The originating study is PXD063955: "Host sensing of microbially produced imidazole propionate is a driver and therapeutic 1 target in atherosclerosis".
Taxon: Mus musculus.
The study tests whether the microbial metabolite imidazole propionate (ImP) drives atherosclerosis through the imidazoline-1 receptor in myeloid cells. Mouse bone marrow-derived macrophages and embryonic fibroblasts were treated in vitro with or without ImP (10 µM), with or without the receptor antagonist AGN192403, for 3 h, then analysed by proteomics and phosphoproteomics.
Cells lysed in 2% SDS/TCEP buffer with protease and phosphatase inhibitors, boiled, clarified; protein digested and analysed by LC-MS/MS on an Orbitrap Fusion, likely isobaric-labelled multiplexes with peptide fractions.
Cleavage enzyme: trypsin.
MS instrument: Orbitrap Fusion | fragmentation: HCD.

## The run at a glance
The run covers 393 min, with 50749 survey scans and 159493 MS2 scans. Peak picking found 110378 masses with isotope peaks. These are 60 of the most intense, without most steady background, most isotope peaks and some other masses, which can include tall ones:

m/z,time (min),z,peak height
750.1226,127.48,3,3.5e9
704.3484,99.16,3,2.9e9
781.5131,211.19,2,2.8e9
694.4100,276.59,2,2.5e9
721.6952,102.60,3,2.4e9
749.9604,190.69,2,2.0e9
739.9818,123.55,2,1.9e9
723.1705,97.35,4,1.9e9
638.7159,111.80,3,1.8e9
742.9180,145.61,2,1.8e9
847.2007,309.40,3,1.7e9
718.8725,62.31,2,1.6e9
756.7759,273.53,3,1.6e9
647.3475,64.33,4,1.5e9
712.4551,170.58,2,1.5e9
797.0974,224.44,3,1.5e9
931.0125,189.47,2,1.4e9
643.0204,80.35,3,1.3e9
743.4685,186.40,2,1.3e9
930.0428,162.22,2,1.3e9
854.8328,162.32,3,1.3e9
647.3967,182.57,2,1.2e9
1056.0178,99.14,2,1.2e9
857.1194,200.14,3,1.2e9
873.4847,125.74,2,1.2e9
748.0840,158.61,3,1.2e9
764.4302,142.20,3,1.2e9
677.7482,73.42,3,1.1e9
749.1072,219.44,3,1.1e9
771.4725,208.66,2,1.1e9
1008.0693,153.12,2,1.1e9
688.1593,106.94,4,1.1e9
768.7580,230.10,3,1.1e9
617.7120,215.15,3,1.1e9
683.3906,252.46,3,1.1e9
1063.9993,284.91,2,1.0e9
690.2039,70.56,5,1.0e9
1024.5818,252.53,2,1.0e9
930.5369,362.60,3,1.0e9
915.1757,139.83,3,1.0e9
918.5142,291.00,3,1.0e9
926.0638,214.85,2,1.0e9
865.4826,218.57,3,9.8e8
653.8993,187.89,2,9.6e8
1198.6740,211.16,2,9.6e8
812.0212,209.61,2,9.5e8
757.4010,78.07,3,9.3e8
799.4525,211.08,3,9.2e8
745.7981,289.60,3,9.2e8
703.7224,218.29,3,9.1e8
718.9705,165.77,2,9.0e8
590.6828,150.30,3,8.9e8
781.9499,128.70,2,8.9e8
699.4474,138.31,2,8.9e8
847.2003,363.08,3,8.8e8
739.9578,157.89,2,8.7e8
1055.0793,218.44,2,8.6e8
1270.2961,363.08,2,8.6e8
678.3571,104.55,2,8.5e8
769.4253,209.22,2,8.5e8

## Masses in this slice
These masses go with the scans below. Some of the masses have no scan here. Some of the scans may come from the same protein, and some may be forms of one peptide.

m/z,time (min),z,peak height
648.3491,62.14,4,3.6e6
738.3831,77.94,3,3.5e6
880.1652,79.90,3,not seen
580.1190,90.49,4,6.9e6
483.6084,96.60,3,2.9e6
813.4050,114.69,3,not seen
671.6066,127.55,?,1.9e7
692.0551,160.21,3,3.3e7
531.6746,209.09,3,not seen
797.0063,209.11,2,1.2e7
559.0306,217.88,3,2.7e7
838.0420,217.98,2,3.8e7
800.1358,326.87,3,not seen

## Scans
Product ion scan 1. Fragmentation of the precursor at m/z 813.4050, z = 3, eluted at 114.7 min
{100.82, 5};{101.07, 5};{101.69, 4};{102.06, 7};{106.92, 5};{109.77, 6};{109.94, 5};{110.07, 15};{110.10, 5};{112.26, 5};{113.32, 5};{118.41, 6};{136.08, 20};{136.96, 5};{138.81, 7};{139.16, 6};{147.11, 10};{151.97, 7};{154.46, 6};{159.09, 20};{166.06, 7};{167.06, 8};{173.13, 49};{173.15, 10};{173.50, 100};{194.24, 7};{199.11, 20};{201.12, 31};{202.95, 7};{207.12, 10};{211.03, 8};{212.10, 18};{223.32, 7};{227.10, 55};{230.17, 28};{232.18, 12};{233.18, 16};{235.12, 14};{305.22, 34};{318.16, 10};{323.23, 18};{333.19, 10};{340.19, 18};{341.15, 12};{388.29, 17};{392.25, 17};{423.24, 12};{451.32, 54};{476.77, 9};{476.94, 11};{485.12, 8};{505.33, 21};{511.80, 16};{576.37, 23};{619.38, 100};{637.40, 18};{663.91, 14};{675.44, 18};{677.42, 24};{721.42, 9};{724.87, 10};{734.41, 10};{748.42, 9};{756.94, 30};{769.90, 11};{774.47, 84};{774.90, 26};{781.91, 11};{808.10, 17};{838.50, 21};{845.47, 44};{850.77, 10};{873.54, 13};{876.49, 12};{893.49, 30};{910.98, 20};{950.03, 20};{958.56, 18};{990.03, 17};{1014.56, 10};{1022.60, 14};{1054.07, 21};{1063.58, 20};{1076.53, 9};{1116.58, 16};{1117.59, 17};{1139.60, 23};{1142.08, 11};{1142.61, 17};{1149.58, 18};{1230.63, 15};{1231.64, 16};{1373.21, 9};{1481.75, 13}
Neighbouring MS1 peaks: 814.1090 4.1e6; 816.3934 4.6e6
Assignment: unknown

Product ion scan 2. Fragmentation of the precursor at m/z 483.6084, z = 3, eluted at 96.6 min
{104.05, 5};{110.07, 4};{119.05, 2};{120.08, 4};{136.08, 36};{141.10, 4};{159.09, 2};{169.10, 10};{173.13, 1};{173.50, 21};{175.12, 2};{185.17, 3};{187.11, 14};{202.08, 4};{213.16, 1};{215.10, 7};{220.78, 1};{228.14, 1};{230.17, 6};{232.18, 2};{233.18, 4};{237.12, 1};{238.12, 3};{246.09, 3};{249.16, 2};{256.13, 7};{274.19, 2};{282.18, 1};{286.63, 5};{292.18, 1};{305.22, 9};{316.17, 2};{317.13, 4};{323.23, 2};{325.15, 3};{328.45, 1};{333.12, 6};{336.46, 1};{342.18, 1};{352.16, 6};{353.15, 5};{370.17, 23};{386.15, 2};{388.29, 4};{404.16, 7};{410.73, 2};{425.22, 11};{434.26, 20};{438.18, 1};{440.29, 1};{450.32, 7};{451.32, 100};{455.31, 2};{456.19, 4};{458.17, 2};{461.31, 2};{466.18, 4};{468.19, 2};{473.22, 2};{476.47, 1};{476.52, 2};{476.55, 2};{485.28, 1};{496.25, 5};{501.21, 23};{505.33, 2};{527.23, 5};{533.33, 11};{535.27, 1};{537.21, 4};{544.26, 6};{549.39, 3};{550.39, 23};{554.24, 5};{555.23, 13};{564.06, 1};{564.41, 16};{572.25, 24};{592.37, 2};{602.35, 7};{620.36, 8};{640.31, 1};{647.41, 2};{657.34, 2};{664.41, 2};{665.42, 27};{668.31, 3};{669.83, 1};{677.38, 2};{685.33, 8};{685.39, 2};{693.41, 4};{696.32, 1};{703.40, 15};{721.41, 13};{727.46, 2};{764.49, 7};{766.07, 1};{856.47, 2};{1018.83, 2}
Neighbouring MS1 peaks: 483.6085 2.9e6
Assignment: NRDDALEAIK[TMTpro]
Chance of being right: 95%
Protein: Synergin gamma (Synrg, Q5SV85)
Peak identities:
y1	451.32
b5	572.25
b4	501.21
y2	564.41
b5-17	555.23
tag ion	305.22
b6	685.33
y4	764.49
a5	544.26
b5^2+	286.63
b5-18	554.24
b6-17	668.31
y2-17^2+	274.19
a4	473.22

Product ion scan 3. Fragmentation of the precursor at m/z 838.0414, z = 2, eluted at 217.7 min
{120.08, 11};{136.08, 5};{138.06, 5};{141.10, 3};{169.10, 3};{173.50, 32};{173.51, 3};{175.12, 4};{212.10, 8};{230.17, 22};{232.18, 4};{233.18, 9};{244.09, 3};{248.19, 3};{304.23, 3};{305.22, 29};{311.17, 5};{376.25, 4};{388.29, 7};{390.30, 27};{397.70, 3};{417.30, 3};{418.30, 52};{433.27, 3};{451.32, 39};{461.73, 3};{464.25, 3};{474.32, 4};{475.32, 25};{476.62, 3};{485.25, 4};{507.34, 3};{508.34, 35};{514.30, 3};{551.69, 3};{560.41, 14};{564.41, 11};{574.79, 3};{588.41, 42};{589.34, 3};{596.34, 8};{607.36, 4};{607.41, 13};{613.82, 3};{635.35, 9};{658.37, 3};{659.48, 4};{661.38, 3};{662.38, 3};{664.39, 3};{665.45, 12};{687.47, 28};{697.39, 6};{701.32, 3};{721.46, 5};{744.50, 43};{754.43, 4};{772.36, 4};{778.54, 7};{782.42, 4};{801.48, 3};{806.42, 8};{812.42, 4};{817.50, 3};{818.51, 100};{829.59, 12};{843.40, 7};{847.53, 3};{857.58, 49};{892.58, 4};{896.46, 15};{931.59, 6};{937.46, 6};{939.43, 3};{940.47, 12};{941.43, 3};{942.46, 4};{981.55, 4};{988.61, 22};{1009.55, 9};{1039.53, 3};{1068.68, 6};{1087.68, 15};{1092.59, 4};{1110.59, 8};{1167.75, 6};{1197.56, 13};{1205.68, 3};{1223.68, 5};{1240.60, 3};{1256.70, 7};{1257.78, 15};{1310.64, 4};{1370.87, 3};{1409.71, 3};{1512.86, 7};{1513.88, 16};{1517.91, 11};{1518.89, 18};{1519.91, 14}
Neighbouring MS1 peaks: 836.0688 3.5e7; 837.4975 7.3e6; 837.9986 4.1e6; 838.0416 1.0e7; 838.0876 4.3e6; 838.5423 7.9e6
Assignment: [TMTpro]-IGIVGLPNVGK[TMTpro]
Chance of being right: 99%
Protein: Obg-like ATPase 1 (Ola1, Q9CZ30)
Peak identities:
y5	818.51
b1	418.30
b6	857.58
b5	744.50
b3	588.41
y1	451.32
y2	508.34
tag ion	305.22
b4	687.47
a1	390.30
b2	475.32
y7	988.61
y8	1087.68
y10	1257.78
a3	560.41
y3	607.41
a6	829.59
internal PN	212.10
b9	1167.75
b8	1068.68
y6	931.59
internal PNV	311.17
y4	721.46
a4	659.48
y5-17	801.48

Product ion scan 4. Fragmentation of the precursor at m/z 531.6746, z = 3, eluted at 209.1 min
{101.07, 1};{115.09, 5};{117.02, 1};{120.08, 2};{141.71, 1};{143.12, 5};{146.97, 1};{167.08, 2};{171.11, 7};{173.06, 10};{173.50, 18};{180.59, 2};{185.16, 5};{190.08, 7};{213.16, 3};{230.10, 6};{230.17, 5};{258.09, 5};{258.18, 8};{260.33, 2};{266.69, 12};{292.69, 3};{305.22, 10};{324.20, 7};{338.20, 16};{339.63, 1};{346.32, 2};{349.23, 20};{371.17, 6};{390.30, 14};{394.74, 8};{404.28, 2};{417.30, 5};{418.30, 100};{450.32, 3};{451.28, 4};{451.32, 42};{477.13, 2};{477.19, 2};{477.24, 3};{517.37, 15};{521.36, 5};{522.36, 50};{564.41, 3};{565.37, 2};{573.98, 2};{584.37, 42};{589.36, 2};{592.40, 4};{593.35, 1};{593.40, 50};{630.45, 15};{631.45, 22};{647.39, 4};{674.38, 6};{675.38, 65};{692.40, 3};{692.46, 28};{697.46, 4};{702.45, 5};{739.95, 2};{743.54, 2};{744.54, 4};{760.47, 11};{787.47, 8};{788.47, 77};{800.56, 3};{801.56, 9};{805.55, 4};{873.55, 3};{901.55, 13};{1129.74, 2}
Assignment: [TMTpro]-IPC[Carbamidomethyl]LIVAAK[TMTpro]
Chance of being right: 99%
Protein: Mitochondrial Rho GTPase 1 (Rhot1, Q8BG51)
Peak identities:
b1	418.30
b4	788.47
b3	675.38
y3	593.40
y2	522.36
y1	451.32
y4	692.46
a1	390.30
b5	901.55
a4	760.47
tag ion	305.22
internal VA	171.11
internal PC[Carbamidomethyl]L	371.17
internal PC[Carbamidomethyl]-28	230.10
internal IV-28	185.16
internal PC[Carbamidomethyl]	258.09
internal VA-28	143.12
a3	647.39
y5	805.55
a5	873.55
internal IV	213.16

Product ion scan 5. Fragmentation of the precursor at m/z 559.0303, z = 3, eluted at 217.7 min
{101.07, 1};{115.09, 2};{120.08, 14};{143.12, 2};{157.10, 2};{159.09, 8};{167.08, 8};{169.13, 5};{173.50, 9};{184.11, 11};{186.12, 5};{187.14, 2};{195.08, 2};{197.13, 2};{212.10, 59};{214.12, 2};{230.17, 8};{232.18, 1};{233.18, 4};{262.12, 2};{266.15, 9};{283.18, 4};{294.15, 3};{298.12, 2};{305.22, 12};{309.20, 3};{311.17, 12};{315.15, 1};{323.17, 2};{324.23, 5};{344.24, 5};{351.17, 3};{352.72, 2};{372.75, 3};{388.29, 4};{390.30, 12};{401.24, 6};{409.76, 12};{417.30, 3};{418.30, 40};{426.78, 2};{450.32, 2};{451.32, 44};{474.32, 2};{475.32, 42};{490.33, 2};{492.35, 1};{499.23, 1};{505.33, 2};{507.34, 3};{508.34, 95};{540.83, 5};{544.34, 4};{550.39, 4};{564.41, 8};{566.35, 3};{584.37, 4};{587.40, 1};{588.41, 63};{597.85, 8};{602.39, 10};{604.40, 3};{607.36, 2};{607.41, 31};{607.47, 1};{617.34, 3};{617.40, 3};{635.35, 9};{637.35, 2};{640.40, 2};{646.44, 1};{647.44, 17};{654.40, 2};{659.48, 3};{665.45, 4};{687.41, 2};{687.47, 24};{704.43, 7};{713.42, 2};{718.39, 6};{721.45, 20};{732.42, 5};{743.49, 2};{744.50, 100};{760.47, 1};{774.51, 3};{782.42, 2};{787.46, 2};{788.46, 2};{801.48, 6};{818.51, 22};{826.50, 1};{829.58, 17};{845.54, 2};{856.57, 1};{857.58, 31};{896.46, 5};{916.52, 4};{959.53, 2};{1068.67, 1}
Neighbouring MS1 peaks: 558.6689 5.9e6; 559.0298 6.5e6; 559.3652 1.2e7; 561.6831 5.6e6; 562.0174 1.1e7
Same neutral mass as scan 3, in a different charge state and at about the same time. Recurring here: scan 3's b5, b6, b8, y1, y2, y3, y4 and y5.
Assignment: [TMTpro]-IGIVGLPNVGK[TMTpro]
Chance of being right: 99%
Protein: Obg-like ATPase 1 (Ola1, Q9CZ30)
Peak identities:
b5	744.50
y2	508.34
b3	588.41
internal PN	212.10
y1	451.32
b2	475.32
b1	418.30
y3	607.41
b6	857.58
b4	687.47
y5	818.51
y4	721.45
a6	829.58
internal PNV	311.17
a1	390.30
tag ion	305.22
y5^2+	409.76
internal PN-28	184.11
y4-17	704.43
y5-17^2+	401.24
y5-17	801.48
internal NV-28	186.12
y8^2+	544.34
a4	659.48
internal NV	214.12
y4-17^2+	352.72
internal VG	157.10
y2-18	490.33
b8	1068.67
Likely co-fragmented peptide: [TMTpro]-IPSWQIPVK[TMTpro]/3 at m/z 559.35, with y2 550.39, b3 602.39, y3 647.44, b4 788.46, b5 916.52

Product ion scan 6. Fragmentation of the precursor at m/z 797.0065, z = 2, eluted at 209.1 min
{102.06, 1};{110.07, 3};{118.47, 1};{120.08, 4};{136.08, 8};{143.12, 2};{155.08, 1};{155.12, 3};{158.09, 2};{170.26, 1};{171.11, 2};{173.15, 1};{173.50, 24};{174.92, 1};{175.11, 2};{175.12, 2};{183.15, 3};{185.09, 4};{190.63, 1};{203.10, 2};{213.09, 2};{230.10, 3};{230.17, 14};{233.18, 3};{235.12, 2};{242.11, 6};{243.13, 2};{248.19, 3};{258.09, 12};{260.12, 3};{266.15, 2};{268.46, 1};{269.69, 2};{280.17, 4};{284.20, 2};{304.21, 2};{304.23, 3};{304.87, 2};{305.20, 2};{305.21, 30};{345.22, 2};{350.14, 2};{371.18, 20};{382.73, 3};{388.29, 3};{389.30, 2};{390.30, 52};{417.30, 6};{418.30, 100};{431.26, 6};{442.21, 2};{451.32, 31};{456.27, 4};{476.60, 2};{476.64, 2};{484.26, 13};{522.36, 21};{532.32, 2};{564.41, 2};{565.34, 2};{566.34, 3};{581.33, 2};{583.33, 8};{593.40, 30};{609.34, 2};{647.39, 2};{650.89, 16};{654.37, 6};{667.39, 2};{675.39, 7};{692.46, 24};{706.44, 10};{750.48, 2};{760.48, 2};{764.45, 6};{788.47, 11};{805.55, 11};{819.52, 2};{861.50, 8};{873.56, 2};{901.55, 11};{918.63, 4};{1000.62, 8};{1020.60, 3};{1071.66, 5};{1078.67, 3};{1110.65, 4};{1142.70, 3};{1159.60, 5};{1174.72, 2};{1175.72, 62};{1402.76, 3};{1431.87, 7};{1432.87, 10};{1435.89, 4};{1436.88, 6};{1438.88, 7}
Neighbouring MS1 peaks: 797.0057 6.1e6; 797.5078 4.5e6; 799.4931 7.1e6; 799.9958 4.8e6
The same neutral mass as scan 4, at another charge and at about the same time. Recurring here: that scan's b3, b4, b5, y1, y2, y3, y4 and y5.
Assignment: [TMTpro]-IPC[Carbamidomethyl]LIVAAK[TMTpro]
Chance of being right: 99%
Protein: Mitochondrial Rho GTPase 1 (Rhot1, Q8BG51)
Peak identities:
b1	418.30
y8	1175.72
a1	390.30
y1	451.32
tag ion	305.21
y3	593.40
y4	692.46
y2	522.36
internal PC[Carbamidomethyl]L	371.18
internal PC[Carbamidomethyl]LI	484.26
internal PC[Carbamidomethyl]	258.09
b5	901.55
b4	788.47
y5	805.55
internal PC[Carbamidomethyl]LIV	583.33
b6	1000.62
b3	675.39
internal PC[Carbamidomethyl]LIVA	654.37
b7	1071.66
y6	918.63
internal PC[Carbamidomethyl]-28	230.10
b8	1142.70
y7	1078.67
internal VA-28	143.12
a5	873.56
internal VA	171.11
a3	647.39
a4	760.48
internal IVA	284.20

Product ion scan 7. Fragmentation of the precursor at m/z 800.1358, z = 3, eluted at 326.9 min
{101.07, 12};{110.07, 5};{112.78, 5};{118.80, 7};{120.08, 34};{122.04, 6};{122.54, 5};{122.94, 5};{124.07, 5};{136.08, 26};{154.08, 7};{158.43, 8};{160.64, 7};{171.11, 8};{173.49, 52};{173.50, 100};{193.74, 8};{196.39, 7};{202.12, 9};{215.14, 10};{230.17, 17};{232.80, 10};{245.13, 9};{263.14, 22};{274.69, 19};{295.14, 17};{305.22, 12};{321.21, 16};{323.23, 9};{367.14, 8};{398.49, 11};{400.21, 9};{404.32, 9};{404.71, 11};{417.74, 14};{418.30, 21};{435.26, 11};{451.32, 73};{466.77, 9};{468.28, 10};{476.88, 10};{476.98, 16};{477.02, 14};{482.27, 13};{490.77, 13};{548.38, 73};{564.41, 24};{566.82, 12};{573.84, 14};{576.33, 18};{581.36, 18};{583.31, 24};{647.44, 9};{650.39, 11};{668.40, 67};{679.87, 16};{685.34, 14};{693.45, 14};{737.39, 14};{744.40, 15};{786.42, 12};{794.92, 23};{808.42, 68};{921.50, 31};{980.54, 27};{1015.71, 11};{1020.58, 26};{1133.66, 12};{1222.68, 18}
Assignment: [TMTpro]-YDPGALVIPFSGALELK[TMTpro]
Chance of being right: 99%
Protein: Obg-like ATPase 1 (Ola1, Q9CZ30)
Peak identities:
y1	451.32
b5	808.42
immonium F	120.08
b6	921.50
b7	1020.58
immonium Y	136.08
y2	564.41
b2	583.31
y3	693.45
b4	737.39
tag ion	305.22
b8	1133.66
b1	468.28

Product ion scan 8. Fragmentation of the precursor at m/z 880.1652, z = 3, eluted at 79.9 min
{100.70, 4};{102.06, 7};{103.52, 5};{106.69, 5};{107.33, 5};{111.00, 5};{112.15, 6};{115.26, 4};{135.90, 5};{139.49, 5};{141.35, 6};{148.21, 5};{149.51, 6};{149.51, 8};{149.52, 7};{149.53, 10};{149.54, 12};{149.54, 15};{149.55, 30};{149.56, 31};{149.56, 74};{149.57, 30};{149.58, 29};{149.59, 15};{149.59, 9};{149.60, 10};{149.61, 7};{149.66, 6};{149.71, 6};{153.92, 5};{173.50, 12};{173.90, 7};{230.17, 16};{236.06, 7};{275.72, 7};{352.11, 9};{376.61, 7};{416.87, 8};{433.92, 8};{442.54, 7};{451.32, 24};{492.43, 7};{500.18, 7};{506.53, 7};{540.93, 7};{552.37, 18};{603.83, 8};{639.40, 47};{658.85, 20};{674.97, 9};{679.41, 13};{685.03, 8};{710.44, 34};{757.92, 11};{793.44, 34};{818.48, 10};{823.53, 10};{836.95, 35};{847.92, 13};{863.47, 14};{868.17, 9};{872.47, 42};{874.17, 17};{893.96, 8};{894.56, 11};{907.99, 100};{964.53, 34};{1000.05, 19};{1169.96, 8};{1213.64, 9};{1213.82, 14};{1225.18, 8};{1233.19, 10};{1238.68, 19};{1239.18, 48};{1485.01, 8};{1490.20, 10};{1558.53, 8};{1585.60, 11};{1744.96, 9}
Assignment: [TMTpro]-SVSTRPQPAGSAAASAALASTK[TMTpro] as its M+1 isotope
Chance of being right: 90%
Protein: Synergin gamma (Synrg, Q5SV85)
Peak identities:
b17^2+	907.99
y3	639.40
b16^2+	872.47
b15^2+	836.95
y4	710.44
b14^2+	793.44
b18^2+	964.53
y1	451.32
b19^2+	1000.05
y2	552.37
precursor-17^3+	874.17
b16-18^2+	863.47
b13^2+	757.92
y6	894.56
y5	823.53
b5-17	818.48

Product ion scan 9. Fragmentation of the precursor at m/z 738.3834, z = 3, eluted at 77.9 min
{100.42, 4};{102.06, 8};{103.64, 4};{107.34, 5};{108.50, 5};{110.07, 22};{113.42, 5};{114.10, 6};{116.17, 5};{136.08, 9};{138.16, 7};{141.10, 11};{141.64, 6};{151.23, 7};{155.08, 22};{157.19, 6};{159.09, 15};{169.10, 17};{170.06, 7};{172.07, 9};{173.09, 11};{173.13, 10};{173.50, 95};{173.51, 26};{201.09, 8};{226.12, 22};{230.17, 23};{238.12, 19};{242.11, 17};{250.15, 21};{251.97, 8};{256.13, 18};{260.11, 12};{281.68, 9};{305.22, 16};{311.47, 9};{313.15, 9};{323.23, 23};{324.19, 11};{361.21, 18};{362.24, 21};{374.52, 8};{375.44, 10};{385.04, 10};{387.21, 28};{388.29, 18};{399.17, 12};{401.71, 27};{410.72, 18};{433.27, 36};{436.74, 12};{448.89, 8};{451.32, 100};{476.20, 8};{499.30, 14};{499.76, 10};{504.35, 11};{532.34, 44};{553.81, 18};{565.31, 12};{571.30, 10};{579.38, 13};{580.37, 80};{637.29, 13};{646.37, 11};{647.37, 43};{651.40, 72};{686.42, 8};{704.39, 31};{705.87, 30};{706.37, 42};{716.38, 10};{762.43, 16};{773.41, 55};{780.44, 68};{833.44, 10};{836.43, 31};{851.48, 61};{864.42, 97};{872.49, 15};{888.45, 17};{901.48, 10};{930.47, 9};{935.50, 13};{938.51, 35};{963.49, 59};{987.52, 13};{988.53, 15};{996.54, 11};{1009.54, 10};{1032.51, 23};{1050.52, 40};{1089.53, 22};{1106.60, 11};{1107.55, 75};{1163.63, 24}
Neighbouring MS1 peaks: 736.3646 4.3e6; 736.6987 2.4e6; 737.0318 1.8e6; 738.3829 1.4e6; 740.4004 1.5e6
Assignment: [TMTpro]-GAVDGC[Carbamidomethyl]VSGPASAEAEK[TMTpro]
Chance of being right: 99%
Protein: Synergin gamma (Synrg, Q5SV85)
Peak identities:
y1	451.32
b6	864.42
y2	580.37
b9	1107.55
y3	651.40
y4	780.44
y5	851.48
b7	963.49
b3	532.34
b4	647.37
b8	1050.52
b2	433.27
y6	938.51
a6	836.43
b5	704.39
y9	1163.63
b8-18	1032.51
internal GP	155.08
b9-18	1089.53
internal GPA	226.12
b1	362.24
internal PAS-18	238.12
internal PAS	256.13
y8^2+	553.81
internal PA	169.10
internal SGP	242.11
tag ion	305.22
y4-18	762.43
a7	935.50
internal C[Carbamidomethyl]V	260.11
y8	1106.60
internal AE-28	173.09
a3	504.35
internal PA-28	141.10
y7	1009.54
y2-18^2+	281.68
internal SGPA	313.15
internal AE	201.09
immonium E	102.06

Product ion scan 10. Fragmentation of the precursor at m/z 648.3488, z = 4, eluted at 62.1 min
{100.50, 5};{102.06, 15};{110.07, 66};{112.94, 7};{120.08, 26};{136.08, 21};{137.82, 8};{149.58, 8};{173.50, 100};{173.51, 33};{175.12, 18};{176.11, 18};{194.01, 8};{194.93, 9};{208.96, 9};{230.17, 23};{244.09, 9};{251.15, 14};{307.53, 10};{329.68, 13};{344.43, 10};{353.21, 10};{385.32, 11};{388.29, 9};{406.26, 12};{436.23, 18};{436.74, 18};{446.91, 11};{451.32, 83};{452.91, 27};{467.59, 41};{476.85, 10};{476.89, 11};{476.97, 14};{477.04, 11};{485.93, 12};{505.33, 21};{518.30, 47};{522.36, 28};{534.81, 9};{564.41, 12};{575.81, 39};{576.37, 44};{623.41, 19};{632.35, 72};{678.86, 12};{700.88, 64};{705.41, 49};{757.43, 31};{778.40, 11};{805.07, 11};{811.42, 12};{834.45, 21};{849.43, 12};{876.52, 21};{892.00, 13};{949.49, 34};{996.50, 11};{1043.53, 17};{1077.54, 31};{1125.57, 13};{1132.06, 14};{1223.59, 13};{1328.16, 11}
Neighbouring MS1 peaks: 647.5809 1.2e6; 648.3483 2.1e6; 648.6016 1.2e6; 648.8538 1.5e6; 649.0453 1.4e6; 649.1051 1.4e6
Assignment: [TMTpro]-TVAEEDQLHLDGQENK[TMTpro]R
Chance of being right: 99%
Protein: Nuclear envelope pore membrane protein POM 121 (Pom121, Q8K3Z9)
Peak identities:
y8^2+	632.35
immonium H	110.07
y9^2+	700.88
b4	705.41
y6^2+	518.30
b3	576.37
y9^3+	467.59
y7^2+	575.81
b6	949.49
y10^2+	757.43
b7	1077.54
b2	505.33
b5	834.45
y1	175.12
y15^2+	1043.53
immonium E	102.06
internal LH	251.15
b1	406.26
b11^2+	778.40
internal DQ	244.09

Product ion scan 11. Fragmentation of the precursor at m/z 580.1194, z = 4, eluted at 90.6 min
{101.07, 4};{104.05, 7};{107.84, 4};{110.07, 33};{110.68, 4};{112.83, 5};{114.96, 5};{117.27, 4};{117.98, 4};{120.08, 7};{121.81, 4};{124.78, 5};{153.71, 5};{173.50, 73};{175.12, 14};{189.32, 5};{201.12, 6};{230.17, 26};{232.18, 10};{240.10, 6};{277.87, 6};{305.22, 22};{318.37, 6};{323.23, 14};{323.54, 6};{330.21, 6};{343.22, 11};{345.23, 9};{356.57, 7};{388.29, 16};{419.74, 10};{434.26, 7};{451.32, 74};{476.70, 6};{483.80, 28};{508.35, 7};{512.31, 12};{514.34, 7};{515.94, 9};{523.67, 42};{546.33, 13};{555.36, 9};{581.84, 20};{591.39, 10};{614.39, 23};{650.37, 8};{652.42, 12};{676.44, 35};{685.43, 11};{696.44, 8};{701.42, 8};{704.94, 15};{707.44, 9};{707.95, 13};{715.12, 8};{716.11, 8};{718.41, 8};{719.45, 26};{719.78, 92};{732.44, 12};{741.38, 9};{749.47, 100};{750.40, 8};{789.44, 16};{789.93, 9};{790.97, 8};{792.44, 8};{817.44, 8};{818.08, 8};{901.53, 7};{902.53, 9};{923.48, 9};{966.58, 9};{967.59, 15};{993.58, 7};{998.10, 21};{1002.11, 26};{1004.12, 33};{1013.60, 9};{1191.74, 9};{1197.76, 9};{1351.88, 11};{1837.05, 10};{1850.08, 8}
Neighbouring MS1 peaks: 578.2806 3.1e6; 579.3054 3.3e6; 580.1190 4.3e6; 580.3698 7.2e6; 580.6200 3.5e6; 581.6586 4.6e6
Assignment: [TMTpro]-K[TMTpro]GGDGIK[TMTpro]PPPIIGR
Chance of being right: 99%
Protein: Obg-like ATPase 1 (Ola1, Q9CZ30)
Peak identities:
y7	749.47
b7^3+	523.67
y10^2+	676.44
b4^2+	483.80
tag ion	305.22
y1	175.12
b5^2+	512.31
y6	652.42
y7-17	732.44
y10	1351.88
y8^2+	591.39
y5	555.36
b4	966.58
y3	345.23
b13^3+	715.12
y13^2+	790.97

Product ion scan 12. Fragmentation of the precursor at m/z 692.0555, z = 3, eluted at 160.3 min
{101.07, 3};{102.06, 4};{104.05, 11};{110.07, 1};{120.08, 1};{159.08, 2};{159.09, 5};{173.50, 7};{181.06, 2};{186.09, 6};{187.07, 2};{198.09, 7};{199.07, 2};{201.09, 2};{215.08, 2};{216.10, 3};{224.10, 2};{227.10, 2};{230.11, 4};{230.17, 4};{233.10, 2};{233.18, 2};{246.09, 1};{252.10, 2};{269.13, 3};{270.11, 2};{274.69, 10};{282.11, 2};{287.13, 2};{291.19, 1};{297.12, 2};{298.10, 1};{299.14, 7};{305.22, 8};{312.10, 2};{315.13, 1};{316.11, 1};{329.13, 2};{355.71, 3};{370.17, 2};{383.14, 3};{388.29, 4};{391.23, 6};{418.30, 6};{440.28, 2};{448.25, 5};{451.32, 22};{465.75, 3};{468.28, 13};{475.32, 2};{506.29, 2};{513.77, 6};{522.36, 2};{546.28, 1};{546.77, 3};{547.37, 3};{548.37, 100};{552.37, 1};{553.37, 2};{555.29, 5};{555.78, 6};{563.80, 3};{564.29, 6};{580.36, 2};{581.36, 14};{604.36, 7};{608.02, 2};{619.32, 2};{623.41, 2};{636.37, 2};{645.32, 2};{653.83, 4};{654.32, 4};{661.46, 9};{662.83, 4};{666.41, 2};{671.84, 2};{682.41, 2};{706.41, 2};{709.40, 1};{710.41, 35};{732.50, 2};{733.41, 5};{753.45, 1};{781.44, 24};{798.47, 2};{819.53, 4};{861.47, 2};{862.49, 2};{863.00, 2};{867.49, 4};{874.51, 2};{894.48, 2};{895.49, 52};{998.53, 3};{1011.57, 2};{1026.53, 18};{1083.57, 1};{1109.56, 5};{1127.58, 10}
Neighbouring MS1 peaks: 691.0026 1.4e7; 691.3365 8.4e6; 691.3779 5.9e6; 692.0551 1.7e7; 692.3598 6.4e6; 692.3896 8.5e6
Assignment: [TMTpro]-YLEANMTQSALPK[TMTpro]
Chance of being right: 99%
Protein: Obg-like ATPase 1 (Ola1, Q9CZ30)
Peak identities:
y2	548.37
b5	895.49
b3	710.41
b4	781.44
y1	451.32
b6	1026.53
b2	581.36
b1	468.28
immonium M	104.05
y2^2+	274.69
b7	1127.58
y3	661.46
tag ion	305.22
internal QS-18	198.09
internal AN	186.09
b7-18	1109.56
y5	819.53
immonium E	102.06
internal TQ	230.11
a5	867.49
a6	998.53
internal QS	216.10
internal QSA-18	269.13
immonium Q	101.07
a1	440.28
internal SA	159.08
a3	682.41
y4	732.50
internal MT	233.10
internal MT-18	215.08
a2	553.37
internal EAN-18	297.12
internal EA	201.09
internal QSA	287.13
internal NM	246.09
internal EAN	315.13
a4	753.45

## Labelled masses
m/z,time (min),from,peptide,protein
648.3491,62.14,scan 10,[TMTpro]-TVAEEDQLHLDGQENK[TMTpro]R,Pom121
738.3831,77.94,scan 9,[TMTpro]-GAVDGC[Carbamidomethyl]VSGPASAEAEK[TMTpro],Synrg
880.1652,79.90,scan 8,[TMTpro]-SVSTRPQPAGSAAASAALASTK[TMTpro] as its M+1 isotope,Synrg
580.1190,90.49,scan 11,[TMTpro]-K[TMTpro]GGDGIK[TMTpro]PPPIIGR,Ola1
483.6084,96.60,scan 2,NRDDALEAIK[TMTpro],Synrg
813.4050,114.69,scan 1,unassigned,-
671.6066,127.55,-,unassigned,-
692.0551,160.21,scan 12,[TMTpro]-YLEANMTQSALPK[TMTpro],Ola1
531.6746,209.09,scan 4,[TMTpro]-IPC[Carbamidomethyl]LIVAAK[TMTpro],Rhot1
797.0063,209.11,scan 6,[TMTpro]-IPC[Carbamidomethyl]LIVAAK[TMTpro],Rhot1
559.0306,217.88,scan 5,[TMTpro]-IGIVGLPNVGK[TMTpro],Ola1
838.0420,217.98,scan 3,[TMTpro]-IGIVGLPNVGK[TMTpro],Ola1
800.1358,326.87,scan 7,[TMTpro]-YDPGALVIPFSGALELK[TMTpro],Ola1

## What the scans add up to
- Scans 2, 8 and 9: 3 peptides of Synergin gamma (Synrg, Q5SV85). These scans cover residues 162-171, 245-261 and 636-657 of its 1306 residues.
- Scans 3, 5, 7, 11 and 12: 4 peptides of Obg-like ATPase 1 (Ola1, Q9CZ30). These scans cover residues 5-18, 25-35, 254-270 and 282-294 of its 396 residues.